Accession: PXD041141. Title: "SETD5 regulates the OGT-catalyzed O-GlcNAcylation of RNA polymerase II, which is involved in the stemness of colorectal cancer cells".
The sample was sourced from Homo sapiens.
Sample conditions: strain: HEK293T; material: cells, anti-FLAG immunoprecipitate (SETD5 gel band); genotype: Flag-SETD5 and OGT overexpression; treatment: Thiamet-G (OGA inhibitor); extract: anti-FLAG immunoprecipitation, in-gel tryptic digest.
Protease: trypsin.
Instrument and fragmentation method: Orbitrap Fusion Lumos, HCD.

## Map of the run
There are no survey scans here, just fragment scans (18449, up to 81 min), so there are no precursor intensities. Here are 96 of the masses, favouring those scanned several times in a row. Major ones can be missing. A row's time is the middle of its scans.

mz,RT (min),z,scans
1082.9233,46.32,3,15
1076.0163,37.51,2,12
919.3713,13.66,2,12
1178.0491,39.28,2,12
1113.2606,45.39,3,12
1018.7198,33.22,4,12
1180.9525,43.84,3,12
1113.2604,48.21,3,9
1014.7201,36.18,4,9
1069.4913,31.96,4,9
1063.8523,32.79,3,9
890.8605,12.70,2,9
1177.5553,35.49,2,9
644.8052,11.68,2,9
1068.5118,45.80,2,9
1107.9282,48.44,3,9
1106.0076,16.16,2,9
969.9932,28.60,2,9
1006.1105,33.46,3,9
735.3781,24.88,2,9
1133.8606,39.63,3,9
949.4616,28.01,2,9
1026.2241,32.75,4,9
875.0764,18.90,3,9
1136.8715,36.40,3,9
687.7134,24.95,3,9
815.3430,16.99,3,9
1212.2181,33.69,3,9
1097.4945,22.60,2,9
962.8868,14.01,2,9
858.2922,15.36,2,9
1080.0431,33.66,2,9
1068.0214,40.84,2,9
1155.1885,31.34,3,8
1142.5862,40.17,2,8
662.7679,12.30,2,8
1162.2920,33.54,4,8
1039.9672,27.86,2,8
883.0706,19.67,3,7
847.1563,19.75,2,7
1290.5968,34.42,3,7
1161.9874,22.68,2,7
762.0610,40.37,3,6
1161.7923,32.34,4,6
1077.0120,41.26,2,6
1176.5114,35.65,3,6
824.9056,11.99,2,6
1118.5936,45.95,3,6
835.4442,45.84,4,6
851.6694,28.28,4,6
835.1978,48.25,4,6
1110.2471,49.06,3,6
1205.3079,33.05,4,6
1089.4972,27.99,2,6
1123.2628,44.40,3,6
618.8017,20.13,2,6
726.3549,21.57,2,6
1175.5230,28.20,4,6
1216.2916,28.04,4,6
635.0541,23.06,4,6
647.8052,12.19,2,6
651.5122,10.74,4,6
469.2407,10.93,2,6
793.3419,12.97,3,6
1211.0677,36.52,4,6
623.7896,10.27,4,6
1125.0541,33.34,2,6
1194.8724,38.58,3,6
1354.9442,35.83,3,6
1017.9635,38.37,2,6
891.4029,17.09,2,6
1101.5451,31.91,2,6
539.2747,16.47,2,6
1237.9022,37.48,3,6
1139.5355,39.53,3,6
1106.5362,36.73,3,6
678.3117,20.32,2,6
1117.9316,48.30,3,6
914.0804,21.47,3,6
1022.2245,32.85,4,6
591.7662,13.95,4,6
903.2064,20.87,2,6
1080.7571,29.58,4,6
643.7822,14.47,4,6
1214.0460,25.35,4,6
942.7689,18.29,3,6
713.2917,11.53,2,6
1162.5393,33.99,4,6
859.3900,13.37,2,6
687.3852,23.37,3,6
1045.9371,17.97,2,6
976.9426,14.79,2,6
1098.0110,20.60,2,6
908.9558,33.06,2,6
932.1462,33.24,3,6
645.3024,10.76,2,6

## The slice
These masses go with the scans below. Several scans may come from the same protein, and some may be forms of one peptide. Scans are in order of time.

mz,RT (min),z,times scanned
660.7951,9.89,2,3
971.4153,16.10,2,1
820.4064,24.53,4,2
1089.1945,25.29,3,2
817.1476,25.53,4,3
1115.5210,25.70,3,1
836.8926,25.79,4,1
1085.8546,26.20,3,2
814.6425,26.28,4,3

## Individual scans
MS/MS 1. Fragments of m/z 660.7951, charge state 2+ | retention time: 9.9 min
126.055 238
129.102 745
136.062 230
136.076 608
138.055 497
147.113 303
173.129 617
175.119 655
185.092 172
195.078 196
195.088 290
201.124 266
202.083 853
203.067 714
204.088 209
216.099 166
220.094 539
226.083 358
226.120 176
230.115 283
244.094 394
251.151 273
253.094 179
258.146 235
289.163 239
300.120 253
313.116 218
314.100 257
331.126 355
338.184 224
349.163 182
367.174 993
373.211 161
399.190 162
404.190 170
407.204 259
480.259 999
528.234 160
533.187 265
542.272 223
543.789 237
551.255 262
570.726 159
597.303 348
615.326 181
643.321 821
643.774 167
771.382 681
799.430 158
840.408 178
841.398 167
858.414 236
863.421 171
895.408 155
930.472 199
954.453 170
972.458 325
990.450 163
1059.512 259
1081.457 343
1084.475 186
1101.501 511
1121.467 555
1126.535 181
Interpreted peaks:
220.094,y2
230.115,b2
367.174,b3
480.259,b4
643.321,b5
771.382,b6
858.414,b7
972.458,b8
1101.501,b9
551.255,b9++
202.083,y2-H2O
203.067,y2-NH3
331.126,y3-H2O
533.187,y5-NH3
349.163,b3-H2O
840.408,b7-H2O
954.453,b8-H2O
1084.475,b9-NH3
615.326,a5
216.099,internal-QS
226.083,internal-NE-H2O
244.094,internal-NE
251.151,internal-HL
542.272,internal-QHLY
136.076,immonium Y
Rank 1: TQHLYQSNENS
Confidence in the match: firm
Protein: Histone-lysine N-methyltransferase SETD5 (SETD5, Q9C0A6)

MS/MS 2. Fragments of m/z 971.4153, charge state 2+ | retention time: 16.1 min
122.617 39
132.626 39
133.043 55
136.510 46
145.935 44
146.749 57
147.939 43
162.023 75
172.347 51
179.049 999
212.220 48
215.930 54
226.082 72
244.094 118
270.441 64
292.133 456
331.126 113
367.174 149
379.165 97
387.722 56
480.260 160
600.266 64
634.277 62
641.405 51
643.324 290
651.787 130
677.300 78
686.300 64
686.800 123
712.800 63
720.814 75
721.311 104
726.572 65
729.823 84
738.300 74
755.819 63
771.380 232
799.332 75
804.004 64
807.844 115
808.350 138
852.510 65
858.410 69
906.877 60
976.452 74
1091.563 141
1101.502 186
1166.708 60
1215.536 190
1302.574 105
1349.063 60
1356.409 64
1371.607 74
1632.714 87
Relative to scan 1, the neutral mass is about 621.24 Da heavier. Recurring here: scan 1's b3, b4, b5, b6, b7 and b9.
Interpreted peaks:
179.049,y1
292.133,y2
379.165,y3
367.174,b3
480.260,b4
643.324,b5
771.380,b6
858.410,b7
1101.502,b9
1215.536,b10
1302.574,b11
651.787,b11++
1371.607,b12-H2O
686.300,b12-H2O++
686.800,b12-NH3++
729.823,b13-H2O++
1632.714,b15-H2O
226.082,internal-NE-H2O
244.094,internal-NE
331.126,internal-SNE
133.043,immonium C(cam)
Rank 1: TQHLYQSNENSSSSSIC(+57.02)
Confidence in the match: firm
Protein: Histone-lysine N-methyltransferase SETD5 (SETD5, Q9C0A6)

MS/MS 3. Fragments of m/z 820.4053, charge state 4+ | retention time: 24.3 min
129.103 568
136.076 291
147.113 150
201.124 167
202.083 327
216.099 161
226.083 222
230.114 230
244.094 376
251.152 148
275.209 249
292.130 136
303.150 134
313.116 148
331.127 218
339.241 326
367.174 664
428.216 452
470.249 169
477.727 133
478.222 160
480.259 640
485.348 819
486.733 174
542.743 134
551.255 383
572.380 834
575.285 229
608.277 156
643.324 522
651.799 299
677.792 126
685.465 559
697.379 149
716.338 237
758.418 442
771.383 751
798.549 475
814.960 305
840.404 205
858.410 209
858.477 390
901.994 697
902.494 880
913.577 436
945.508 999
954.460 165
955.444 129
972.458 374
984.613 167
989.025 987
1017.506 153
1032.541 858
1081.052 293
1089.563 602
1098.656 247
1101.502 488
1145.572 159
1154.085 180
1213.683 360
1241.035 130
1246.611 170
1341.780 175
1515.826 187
Compared with scan 2, this peptide measures about 1336.78 Da heavier. Recurring here: scan 2's b3, b4, b5, b6, b7, b9 and b11++. Shifted by that mass: that scan's y1 to 1515.826 (y13 here).
Interpreted peaks:
147.113,y1
275.209,y2
485.348,y4
572.380,y5
685.465,y6
798.549,y7
913.577,y8
984.613,y9
1098.656,y10
1213.683,y11
1341.780,y12
1515.826,y13
758.418,y13++
814.960,y14++
858.477,y15++
901.994,y16++
945.508,y17++
989.025,y18++
1032.541,y19++
1089.563,y20++
1154.085,y21++
230.114,b2
367.174,b3
480.259,b4
643.324,b5
771.383,b6
858.410,b7
972.458,b8
486.733,b8++
1101.502,b9
551.255,b9++
608.277,b10++
651.799,b11++
1241.035,b22++
129.103,y1-H2O
1081.052,y20-NH3++
1145.572,y21-NH3++
840.404,b7-H2O
477.727,b8-H2O++
478.222,b8-NH3++
542.743,b9-NH3++
201.124,internal-SI
202.083,internal-SN
216.099,internal-QS
226.083,internal-NE-H2O
244.094,internal-NE
251.152,internal-HL
292.130,internal-YQ
303.150,internal-C(+71.04)K
313.116,internal-SNE-H2O
331.127,internal-SNE
339.241,internal-PLK
136.076,immonium Y
902.494,y16++ 13C
Rank 1: TQHLYQSNENSSSSSIC(+71.04)KDNADLLSPLKK
Confidence in the match: good
Protein: Histone-lysine N-methyltransferase SETD5 (SETD5, Q9C0A6)

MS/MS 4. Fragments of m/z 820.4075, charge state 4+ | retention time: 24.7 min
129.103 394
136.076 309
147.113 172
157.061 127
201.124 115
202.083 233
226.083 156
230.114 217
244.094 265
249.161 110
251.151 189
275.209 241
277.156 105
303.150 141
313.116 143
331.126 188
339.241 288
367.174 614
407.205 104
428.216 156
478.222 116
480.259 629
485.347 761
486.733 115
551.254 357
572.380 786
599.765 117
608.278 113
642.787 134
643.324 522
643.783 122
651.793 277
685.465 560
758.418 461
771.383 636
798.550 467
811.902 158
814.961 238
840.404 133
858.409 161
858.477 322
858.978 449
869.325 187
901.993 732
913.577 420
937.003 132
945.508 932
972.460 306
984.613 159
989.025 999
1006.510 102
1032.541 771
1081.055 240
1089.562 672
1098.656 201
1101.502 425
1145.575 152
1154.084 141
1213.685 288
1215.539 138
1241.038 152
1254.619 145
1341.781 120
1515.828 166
Same precursor as scan 3 and at about the same time. Recurring here: scan 3's y14++, y15++, y16++, y17++, y18++, y19++, y20++ and y21++.
Interpreted peaks:
147.113,y1
275.209,y2
485.347,y4
572.380,y5
685.465,y6
798.550,y7
913.577,y8
984.613,y9
1098.656,y10
1213.685,y11
1341.781,y12
1515.828,y13
758.418,y13++
814.961,y14++
858.477,y15++
901.993,y16++
945.508,y17++
989.025,y18++
1032.541,y19++
1089.562,y20++
1154.084,y21++
1254.619,y23++
230.114,b2
367.174,b3
480.259,b4
643.324,b5
771.383,b6
858.409,b7
972.460,b8
486.733,b8++
1101.502,b9
551.254,b9++
1215.539,b10
608.278,b10++
651.793,b11++
1241.038,b22++
129.103,y1-H2O
937.003,y17-NH3++
1081.055,y20-NH3++
1145.575,y21-NH3++
840.404,b7-H2O
478.222,b8-NH3++
599.765,b10-NH3++
642.787,b11-H2O++
201.124,internal-SI
202.083,internal-SN
226.083,internal-NE-H2O
244.094,internal-NE
249.161,internal-LY-CO
251.151,internal-HL
277.156,internal-LY
303.150,internal-C(+71.04)K
313.116,internal-SNE-H2O
331.126,internal-SNE
339.241,internal-PLK
136.076,immonium Y
858.978,y15++ 13C
Rank 1: TQHLYQSNENSSSSSIC(+71.04)KDNADLLSPLKK
Confidence in the match: good
Protein: Histone-lysine N-methyltransferase SETD5 (SETD5, Q9C0A6)

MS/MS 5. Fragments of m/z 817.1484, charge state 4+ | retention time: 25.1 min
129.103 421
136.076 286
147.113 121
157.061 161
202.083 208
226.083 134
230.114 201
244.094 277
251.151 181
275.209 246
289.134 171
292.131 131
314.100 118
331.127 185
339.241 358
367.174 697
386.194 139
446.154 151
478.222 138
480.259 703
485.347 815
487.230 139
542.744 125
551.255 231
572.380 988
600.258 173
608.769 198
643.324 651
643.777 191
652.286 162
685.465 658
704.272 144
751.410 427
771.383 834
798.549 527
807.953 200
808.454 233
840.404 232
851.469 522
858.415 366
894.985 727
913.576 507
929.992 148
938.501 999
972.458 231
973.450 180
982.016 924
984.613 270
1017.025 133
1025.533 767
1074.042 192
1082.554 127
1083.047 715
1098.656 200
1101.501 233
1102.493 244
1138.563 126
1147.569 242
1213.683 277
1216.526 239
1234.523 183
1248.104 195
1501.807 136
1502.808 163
Compared with scan 3, this peptide measures about 13.03 Da lighter. The peaks in common include scan 3's y4, y5, y6, y7, y8, y9, y10 and y11. Shifted by that mass, divided by the ion's charge: that scan's b22++ to 1234.523, y20++ to 1083.047, y21++ to 1147.569.
Interpreted peaks:
147.113,y1
275.209,y2
485.347,y4
572.380,y5
685.465,y6
798.549,y7
913.576,y8
984.613,y9
1098.656,y10
1213.683,y11
1501.807,y13
751.410,y13++
807.953,y14++
851.469,y15++
894.985,y16++
938.501,y17++
982.016,y18++
1025.533,y19++
1083.047,y20++
1147.569,y21++
1248.104,y23++
230.114,b2
367.174,b3
480.259,b4
643.324,b5
771.383,b6
386.194,b6++
858.415,b7
972.458,b8
1101.501,b9
551.255,b9++
1216.526,b10
608.769,b10++
652.286,b11++
1234.523,b22++
129.103,y1-H2O
929.992,y17-NH3++
1017.025,y19-NH3++
1074.042,y20-H2O++
1138.563,y21-H2O++
840.404,b7-H2O
478.222,b8-NH3++
542.744,b9-NH3++
600.258,b10-NH3++
643.777,b11-NH3++
202.083,internal-SN
226.083,internal-NE-H2O
244.094,internal-NE
251.151,internal-HL
289.134,internal-C(+57.02)K
292.131,internal-YQ
331.127,internal-SNE
339.241,internal-PLK
446.154,internal-SNEN(+0.98)
136.076,immonium Y
808.454,y14++ 13C
1502.808,y13 13C
Rank 1: TQHLYQSNEN(+0.98)SSSSSIC(+57.02)KDNADLLSPLKK
Confidence in the match: firm
Protein: Histone-lysine N-methyltransferase SETD5 (SETD5, Q9C0A6)

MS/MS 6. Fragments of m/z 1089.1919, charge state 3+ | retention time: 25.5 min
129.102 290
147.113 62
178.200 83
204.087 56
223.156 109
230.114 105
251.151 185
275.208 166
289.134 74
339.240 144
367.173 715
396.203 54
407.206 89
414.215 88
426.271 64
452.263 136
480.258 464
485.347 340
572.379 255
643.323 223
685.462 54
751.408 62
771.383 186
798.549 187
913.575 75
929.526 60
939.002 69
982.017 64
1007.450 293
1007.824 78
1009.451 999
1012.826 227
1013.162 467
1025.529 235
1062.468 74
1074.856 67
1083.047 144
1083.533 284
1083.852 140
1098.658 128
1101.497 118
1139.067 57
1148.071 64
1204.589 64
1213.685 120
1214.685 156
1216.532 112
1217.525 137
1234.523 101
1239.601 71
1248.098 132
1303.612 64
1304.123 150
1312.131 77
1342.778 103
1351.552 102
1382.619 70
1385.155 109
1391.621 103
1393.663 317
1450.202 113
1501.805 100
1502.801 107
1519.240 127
The same neutral mass as scan 5, at another charge and at about the same time. The peaks in common include scan 5's y10, y11, y13, y13++, y18++, y19++, y20++ and y23++.
Interpreted peaks:
147.113,y1
275.208,y2
485.347,y4
572.379,y5
685.462,y6
798.549,y7
913.575,y8
1098.658,y10
1213.685,y11
1501.805,y13
751.408,y13++
982.017,y18++
1025.529,y19++
1083.047,y20++
1204.589,y22++
1248.098,y23++
1312.131,y24++
1393.663,y25++
1450.202,y26++
1012.826,y27+++
230.114,b2
367.173,b3
480.258,b4
643.323,b5
771.383,b6
1101.497,b9
1216.532,b10
1234.523,b22++
129.102,y1-H2O
1139.067,y21-NH3++
1239.601,y23-NH3++
1303.612,y24-NH3++
1385.155,y25-NH3++
1382.619,b25-NH3++
452.263,a4
1083.533,precursor-NH3+++
223.156,internal-HL-CO
251.151,internal-HL
289.134,internal-C(+57.02)K
339.240,internal-PLK
414.215,internal-HLY
426.271,internal-SPLK
1013.162,y27+++ 13C
1214.685,y11 13C
1304.123,y24-NH3++ 13C
1502.801,y13 13C
Rank 1: TQHLYQSNEN(+0.98)SSSSSIC(+57.02)KDNADLLSPLKK
Confidence in the match: firm
Protein: Histone-lysine N-methyltransferase SETD5 (SETD5, Q9C0A6)

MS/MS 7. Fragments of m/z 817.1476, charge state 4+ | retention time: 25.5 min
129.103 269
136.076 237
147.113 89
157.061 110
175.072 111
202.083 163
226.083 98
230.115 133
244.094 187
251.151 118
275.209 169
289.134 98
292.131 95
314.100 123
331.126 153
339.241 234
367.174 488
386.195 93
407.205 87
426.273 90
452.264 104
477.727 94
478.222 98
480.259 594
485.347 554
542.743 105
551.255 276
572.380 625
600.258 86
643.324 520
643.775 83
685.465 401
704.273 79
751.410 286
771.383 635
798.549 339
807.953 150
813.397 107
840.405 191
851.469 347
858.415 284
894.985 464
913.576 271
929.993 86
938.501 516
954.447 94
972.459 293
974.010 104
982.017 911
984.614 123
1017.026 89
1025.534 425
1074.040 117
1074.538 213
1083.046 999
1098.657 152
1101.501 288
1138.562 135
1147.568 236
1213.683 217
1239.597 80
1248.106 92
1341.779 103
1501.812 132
Same precursor as scan 5 and at about the same time. Shared peaks include scan 5's y15++, y16++, y17++, y18++, y19++, y20++, y21++ and y23++.
Interpreted peaks:
147.113,y1
275.209,y2
485.347,y4
572.380,y5
685.465,y6
798.549,y7
913.576,y8
984.614,y9
1098.657,y10
1213.683,y11
1341.779,y12
1501.812,y13
751.410,y13++
807.953,y14++
851.469,y15++
894.985,y16++
938.501,y17++
982.017,y18++
1025.534,y19++
1083.046,y20++
1147.568,y21++
1248.106,y23++
230.115,b2
367.174,b3
480.259,b4
643.324,b5
771.383,b6
386.195,b6++
858.415,b7
972.459,b8
1101.501,b9
551.255,b9++
129.103,y1-H2O
929.993,y17-NH3++
1017.026,y19-NH3++
1074.040,y20-H2O++
1074.538,y20-NH3++
1138.562,y21-H2O++
1239.597,y23-NH3++
840.405,b7-H2O
954.447,b8-H2O
477.727,b8-H2O++
478.222,b8-NH3++
542.743,b9-NH3++
600.258,b10-NH3++
643.775,b11-NH3++
452.264,a4
157.061,internal-SS-H2O
175.072,internal-SS
202.083,internal-SN
226.083,internal-NE-H2O
244.094,internal-NE
251.151,internal-HL
289.134,internal-C(+57.02)K
292.131,internal-YQ
331.126,internal-SNE
339.241,internal-PLK
426.273,internal-SPLK
136.076,immonium Y
Rank 1: TQHLYQSNEN(+0.98)SSSSSIC(+57.02)KDNADLLSPLKK
Confidence in the match: firm
Protein: Histone-lysine N-methyltransferase SETD5 (SETD5, Q9C0A6)

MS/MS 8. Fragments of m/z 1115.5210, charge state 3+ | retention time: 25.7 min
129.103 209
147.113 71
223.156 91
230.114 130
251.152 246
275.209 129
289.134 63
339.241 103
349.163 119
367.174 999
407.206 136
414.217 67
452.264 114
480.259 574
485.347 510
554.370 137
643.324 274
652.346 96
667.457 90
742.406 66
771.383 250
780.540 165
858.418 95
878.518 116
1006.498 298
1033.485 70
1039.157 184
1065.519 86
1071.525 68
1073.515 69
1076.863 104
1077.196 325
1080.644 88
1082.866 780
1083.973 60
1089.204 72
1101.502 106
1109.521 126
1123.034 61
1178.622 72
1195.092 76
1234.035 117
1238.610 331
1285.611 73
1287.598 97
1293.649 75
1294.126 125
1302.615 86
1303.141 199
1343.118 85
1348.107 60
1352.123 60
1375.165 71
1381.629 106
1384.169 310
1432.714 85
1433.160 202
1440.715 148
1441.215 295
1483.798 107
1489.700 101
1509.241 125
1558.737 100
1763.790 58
Relative to scan 4, this peptide measures about 65.94 Da heavier. Recurring here: scan 4's b4, b5, b6, b7, b9, y1, y2 and y4. Moved by the same mass, divided by the ion's charge: that scan's y19++ to 1065.519, y23++ to 1287.598.
Interpreted peaks:
147.113,y1
275.209,y2
485.347,y4
652.346,y5
878.518,y7
1178.622,y10
1293.649,y11
1065.519,y19++
1287.598,y23++
1433.160,y25++
1489.700,y26++
1039.157,y27+++
230.114,b2
367.174,b3
480.259,b4
643.324,b5
771.383,b6
858.418,b7
1101.502,b9
1763.790,b16
1083.973,b19++
1234.035,b22++
129.103,y1-H2O
554.370,y5-H3PO4
667.457,y6-H3PO4
780.540,y7-H3PO4
1080.644,y10-H3PO4
1483.798,y13-H3PO4
742.406,y13-H3PO4++
1195.092,y22-H3PO4++
1238.610,y23-H3PO4++
1343.118,y24-NH3++
1384.169,y25-H3PO4++
1440.715,y26-H3PO4++
1509.241,y27-H3PO4++
349.163,b3-H2O
1381.629,b25-H3PO4++
452.264,a4
1082.866,precursor-H3PO4+++
1109.521,precursor-H2O+++
223.156,internal-HL-CO
251.152,internal-HL
289.134,internal-C(+57.02)K
339.241,internal-PLK
414.217,internal-HLY
1441.215,y26-H3PO4++ 13C
Rank 1: TQHLYQSNENSSSSSIC(+57.02)KDNADLLS(+79.97)PLKK
Confidence in the match: firm
Protein: Histone-lysine N-methyltransferase SETD5 (SETD5, Q9C0A6)

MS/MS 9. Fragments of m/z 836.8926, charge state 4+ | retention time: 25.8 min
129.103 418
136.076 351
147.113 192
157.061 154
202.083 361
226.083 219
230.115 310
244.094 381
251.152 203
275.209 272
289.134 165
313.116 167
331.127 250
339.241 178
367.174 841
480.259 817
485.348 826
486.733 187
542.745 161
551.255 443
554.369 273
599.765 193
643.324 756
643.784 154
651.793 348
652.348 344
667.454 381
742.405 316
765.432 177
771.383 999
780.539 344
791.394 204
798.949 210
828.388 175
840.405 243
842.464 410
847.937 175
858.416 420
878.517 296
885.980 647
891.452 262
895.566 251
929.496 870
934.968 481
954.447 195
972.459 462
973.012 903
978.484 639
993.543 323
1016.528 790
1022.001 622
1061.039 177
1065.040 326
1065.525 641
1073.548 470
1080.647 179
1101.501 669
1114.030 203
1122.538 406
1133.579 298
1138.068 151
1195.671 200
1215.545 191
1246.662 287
Same neutral mass as scan 8, in a different charge state and at about the same time. Shared peaks include scan 8's b7, b9, y1, y2, y4, y5, y7 and y19++.
Interpreted peaks:
147.113,y1
275.209,y2
485.348,y4
652.348,y5
765.432,y6
878.517,y7
993.543,y8
791.394,y13++
847.937,y14++
891.452,y15++
934.968,y16++
978.484,y17++
1022.001,y18++
1065.525,y19++
1122.538,y20++
230.115,b2
367.174,b3
480.259,b4
643.324,b5
771.383,b6
858.416,b7
972.459,b8
486.733,b8++
1101.501,b9
551.255,b9++
1215.545,b10
651.793,b11++
129.103,y1-H2O
554.369,y5-H3PO4
667.454,y6-H3PO4
780.539,y7-H3PO4
895.566,y8-H3PO4
1080.647,y10-H3PO4
1195.671,y11-H3PO4
742.405,y13-H3PO4++
798.949,y14-H3PO4++
842.464,y15-H3PO4++
885.980,y16-H3PO4++
929.496,y17-H3PO4++
973.012,y18-H3PO4++
1016.528,y19-H3PO4++
1073.548,y20-H3PO4++
1114.030,y20-NH3++
1138.068,y21-H3PO4++
840.405,b7-H2O
954.447,b8-H2O
542.745,b9-NH3++
599.765,b10-NH3++
202.083,internal-SN
226.083,internal-NE-H2O
244.094,internal-NE
251.152,internal-HL
289.134,internal-C(+57.02)K
313.116,internal-SNE-H2O
331.127,internal-SNE
339.241,internal-PLK
136.076,immonium Y
Rank 1: TQHLYQSNENSSSSSIC(+57.02)KDNADLLS(+79.97)PLKK
Confidence in the match: firm
Protein: Histone-lysine N-methyltransferase SETD5 (SETD5, Q9C0A6)

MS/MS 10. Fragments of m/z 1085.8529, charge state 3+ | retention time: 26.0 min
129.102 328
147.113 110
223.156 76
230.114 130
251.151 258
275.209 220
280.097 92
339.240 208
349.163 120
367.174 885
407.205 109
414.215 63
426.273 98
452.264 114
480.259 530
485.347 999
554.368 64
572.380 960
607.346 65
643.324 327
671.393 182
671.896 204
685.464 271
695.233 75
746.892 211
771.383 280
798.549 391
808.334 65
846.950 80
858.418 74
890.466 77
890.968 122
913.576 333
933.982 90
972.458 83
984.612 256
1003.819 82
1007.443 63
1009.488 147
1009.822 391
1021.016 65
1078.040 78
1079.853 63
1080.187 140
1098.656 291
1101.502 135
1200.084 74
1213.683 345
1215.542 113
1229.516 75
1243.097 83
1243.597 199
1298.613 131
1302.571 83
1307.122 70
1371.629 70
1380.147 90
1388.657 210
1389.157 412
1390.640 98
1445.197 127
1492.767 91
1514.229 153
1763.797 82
Against scan 6, this peptide measures about 10.02 Da lighter. Shared peaks include scan 6's y2, y4, y5, y6, y7, y8, y10 and y11. Moved by the same mass, divided by the ion's charge: scan 6's b22++ to 1229.516, y20++ to 1078.040, y23++ to 1243.097, y24++ to 1307.122, y25++ to 1388.657.
Interpreted peaks:
147.113,y1
275.209,y2
485.347,y4
572.380,y5
685.464,y6
798.549,y7
913.576,y8
984.612,y9
1098.656,y10
1213.683,y11
607.346,y11++
671.393,y12++
1492.767,y13
746.892,y13++
846.950,y15++
890.466,y16++
933.982,y17++
1021.016,y19++
1078.040,y20++
1243.097,y23++
1307.122,y24++
1388.657,y25++
1445.197,y26++
1009.488,y27+++
230.114,b2
367.174,b3
480.259,b4
643.324,b5
771.383,b6
858.418,b7
972.458,b8
1101.502,b9
1215.542,b10
1302.571,b11
1763.797,b16
1229.516,b22++
129.102,y1-H2O
554.368,y5-H2O
1298.613,y24-NH3++
1380.147,y25-NH3++
349.163,b3-H2O
452.264,a4
1079.853,precursor-H2O+++
1080.187,precursor-NH3+++
223.156,internal-HL-CO
251.151,internal-HL
280.097,internal-C(+47.98)K
339.240,internal-PLK
414.215,internal-HLY
426.273,internal-SPLK
671.896,y12++ 13C
890.968,y16++ 13C
1009.822,y27+++ 13C
1243.597,y23++ 13C
1389.157,y25++ 13C
Rank 1: TQHLYQSNENSSSSSIC(+47.98)KDNADLLSPLKK
Confidence in the match: good
Protein: Histone-lysine N-methyltransferase SETD5 (SETD5, Q9C0A6)

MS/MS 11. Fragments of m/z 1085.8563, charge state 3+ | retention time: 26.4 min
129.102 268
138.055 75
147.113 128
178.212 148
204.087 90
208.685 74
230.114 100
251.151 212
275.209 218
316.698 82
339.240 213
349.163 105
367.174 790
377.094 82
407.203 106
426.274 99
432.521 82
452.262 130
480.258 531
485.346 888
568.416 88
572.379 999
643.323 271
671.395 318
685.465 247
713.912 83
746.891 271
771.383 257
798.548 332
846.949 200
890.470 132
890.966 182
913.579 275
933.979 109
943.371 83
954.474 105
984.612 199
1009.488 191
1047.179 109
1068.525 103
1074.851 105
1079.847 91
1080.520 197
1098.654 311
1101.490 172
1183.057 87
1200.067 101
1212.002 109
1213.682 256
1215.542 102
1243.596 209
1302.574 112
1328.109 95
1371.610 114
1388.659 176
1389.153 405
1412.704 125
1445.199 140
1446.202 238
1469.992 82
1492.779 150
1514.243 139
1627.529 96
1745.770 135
Same precursor as scan 10 and at about the same time. Shared peaks include scan 10's y13, y13++, y15++, y16++, y17++, y25++, y26++ and y27+++.
Interpreted peaks:
147.113,y1
275.209,y2
485.346,y4
572.379,y5
685.465,y6
798.548,y7
913.579,y8
984.612,y9
1098.654,y10
1213.682,y11
671.395,y12++
1492.779,y13
746.891,y13++
846.949,y15++
890.470,y16++
933.979,y17++
1388.659,y25++
1445.199,y26++
1009.488,y27+++
230.114,b2
367.174,b3
480.258,b4
643.323,b5
771.383,b6
1215.542,b10
1302.574,b11
129.102,y1-H2O
349.163,b3-H2O
1745.770,b16-H2O
452.262,a4
1079.847,precursor-H2O+++
251.151,internal-HL
339.240,internal-PLK
426.274,internal-SPLK
890.966,y16++ 13C
1389.153,y25++ 13C
Rank 1: TQHLYQSNENSSSSSIC(+47.98)KDNADLLSPLKK
Confidence in the match: good
Protein: Histone-lysine N-methyltransferase SETD5 (SETD5, Q9C0A6)

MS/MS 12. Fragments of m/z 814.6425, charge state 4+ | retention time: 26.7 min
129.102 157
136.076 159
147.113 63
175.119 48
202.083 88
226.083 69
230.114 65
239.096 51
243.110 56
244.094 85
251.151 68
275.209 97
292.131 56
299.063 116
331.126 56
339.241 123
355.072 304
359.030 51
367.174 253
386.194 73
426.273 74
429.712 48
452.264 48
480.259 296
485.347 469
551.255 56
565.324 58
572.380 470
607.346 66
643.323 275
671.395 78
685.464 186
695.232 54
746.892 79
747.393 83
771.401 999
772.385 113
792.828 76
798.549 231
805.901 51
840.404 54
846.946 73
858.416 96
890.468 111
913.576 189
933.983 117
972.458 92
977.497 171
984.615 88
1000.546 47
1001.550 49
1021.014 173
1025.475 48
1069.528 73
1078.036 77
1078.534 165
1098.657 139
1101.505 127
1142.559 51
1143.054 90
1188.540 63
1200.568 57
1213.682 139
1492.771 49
The same neutral mass as scan 10, at another charge. The peaks in common include that scan's y12++, y13, y13++, y15++, y16++, y17++, y19++ and y20++.
Interpreted peaks:
147.113,y1
275.209,y2
485.347,y4
572.380,y5
685.464,y6
798.549,y7
913.576,y8
984.615,y9
1098.657,y10
1213.682,y11
607.346,y11++
671.395,y12++
1492.771,y13
746.892,y13++
846.946,y15++
890.468,y16++
933.983,y17++
977.497,y18++
1021.014,y19++
1078.036,y20++
1142.559,y21++
230.114,b2
367.174,b3
480.259,b4
643.323,b5
386.194,b6++
858.416,b7
429.712,b7++
972.458,b8
1101.505,b9
551.255,b9++
129.102,y1-H2O
1069.528,y20-NH3++
840.404,b7-H2O
452.264,a4
202.083,internal-SN
226.083,internal-NE-H2O
244.094,internal-NE
251.151,internal-HL
292.131,internal-YQ
331.126,internal-SNE
339.241,internal-PLK
426.273,internal-SPLK
136.076,immonium Y
747.393,y13++ 13C
1078.534,y20++ 13C
1143.054,y21++ 13C
Rank 1: TQHLYQSNENSSSSSIC(+47.98)KDNADLLSPLKK
Confidence in the match: good
Protein: Histone-lysine N-methyltransferase SETD5 (SETD5, Q9C0A6)

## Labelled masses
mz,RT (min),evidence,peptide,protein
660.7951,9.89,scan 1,TQHLYQSNENS,SETD5
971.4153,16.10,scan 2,TQHLYQSNENSSSSSIC(+57.02),SETD5
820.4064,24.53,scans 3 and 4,TQHLYQSNENSSSSSIC(+71.04)KDNADLLSPLKK,SETD5
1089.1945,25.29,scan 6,TQHLYQSNEN(+0.98)SSSSSIC(+57.02)KDNADLLSPLKK,SETD5
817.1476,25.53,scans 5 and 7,TQHLYQSNEN(+0.98)SSSSSIC(+57.02)KDNADLLSPLKK,SETD5
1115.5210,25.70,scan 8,TQHLYQSNENSSSSSIC(+57.02)KDNADLLS(+79.97)PLKK,SETD5
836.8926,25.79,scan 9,TQHLYQSNENSSSSSIC(+57.02)KDNADLLS(+79.97)PLKK,SETD5
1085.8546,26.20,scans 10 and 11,TQHLYQSNENSSSSSIC(+47.98)KDNADLLSPLKK,SETD5
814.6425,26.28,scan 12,TQHLYQSNENSSSSSIC(+47.98)KDNADLLSPLKK,SETD5

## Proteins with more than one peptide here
- Scans 1, 2, 3, 4, 5, 6, 7, 8, 9, 10, 11 and 12: 3 peptides of Histone-lysine N-methyltransferase SETD5 (SETD5, Q9C0A6). These scans cover residues 805-833 of its 1442 residues.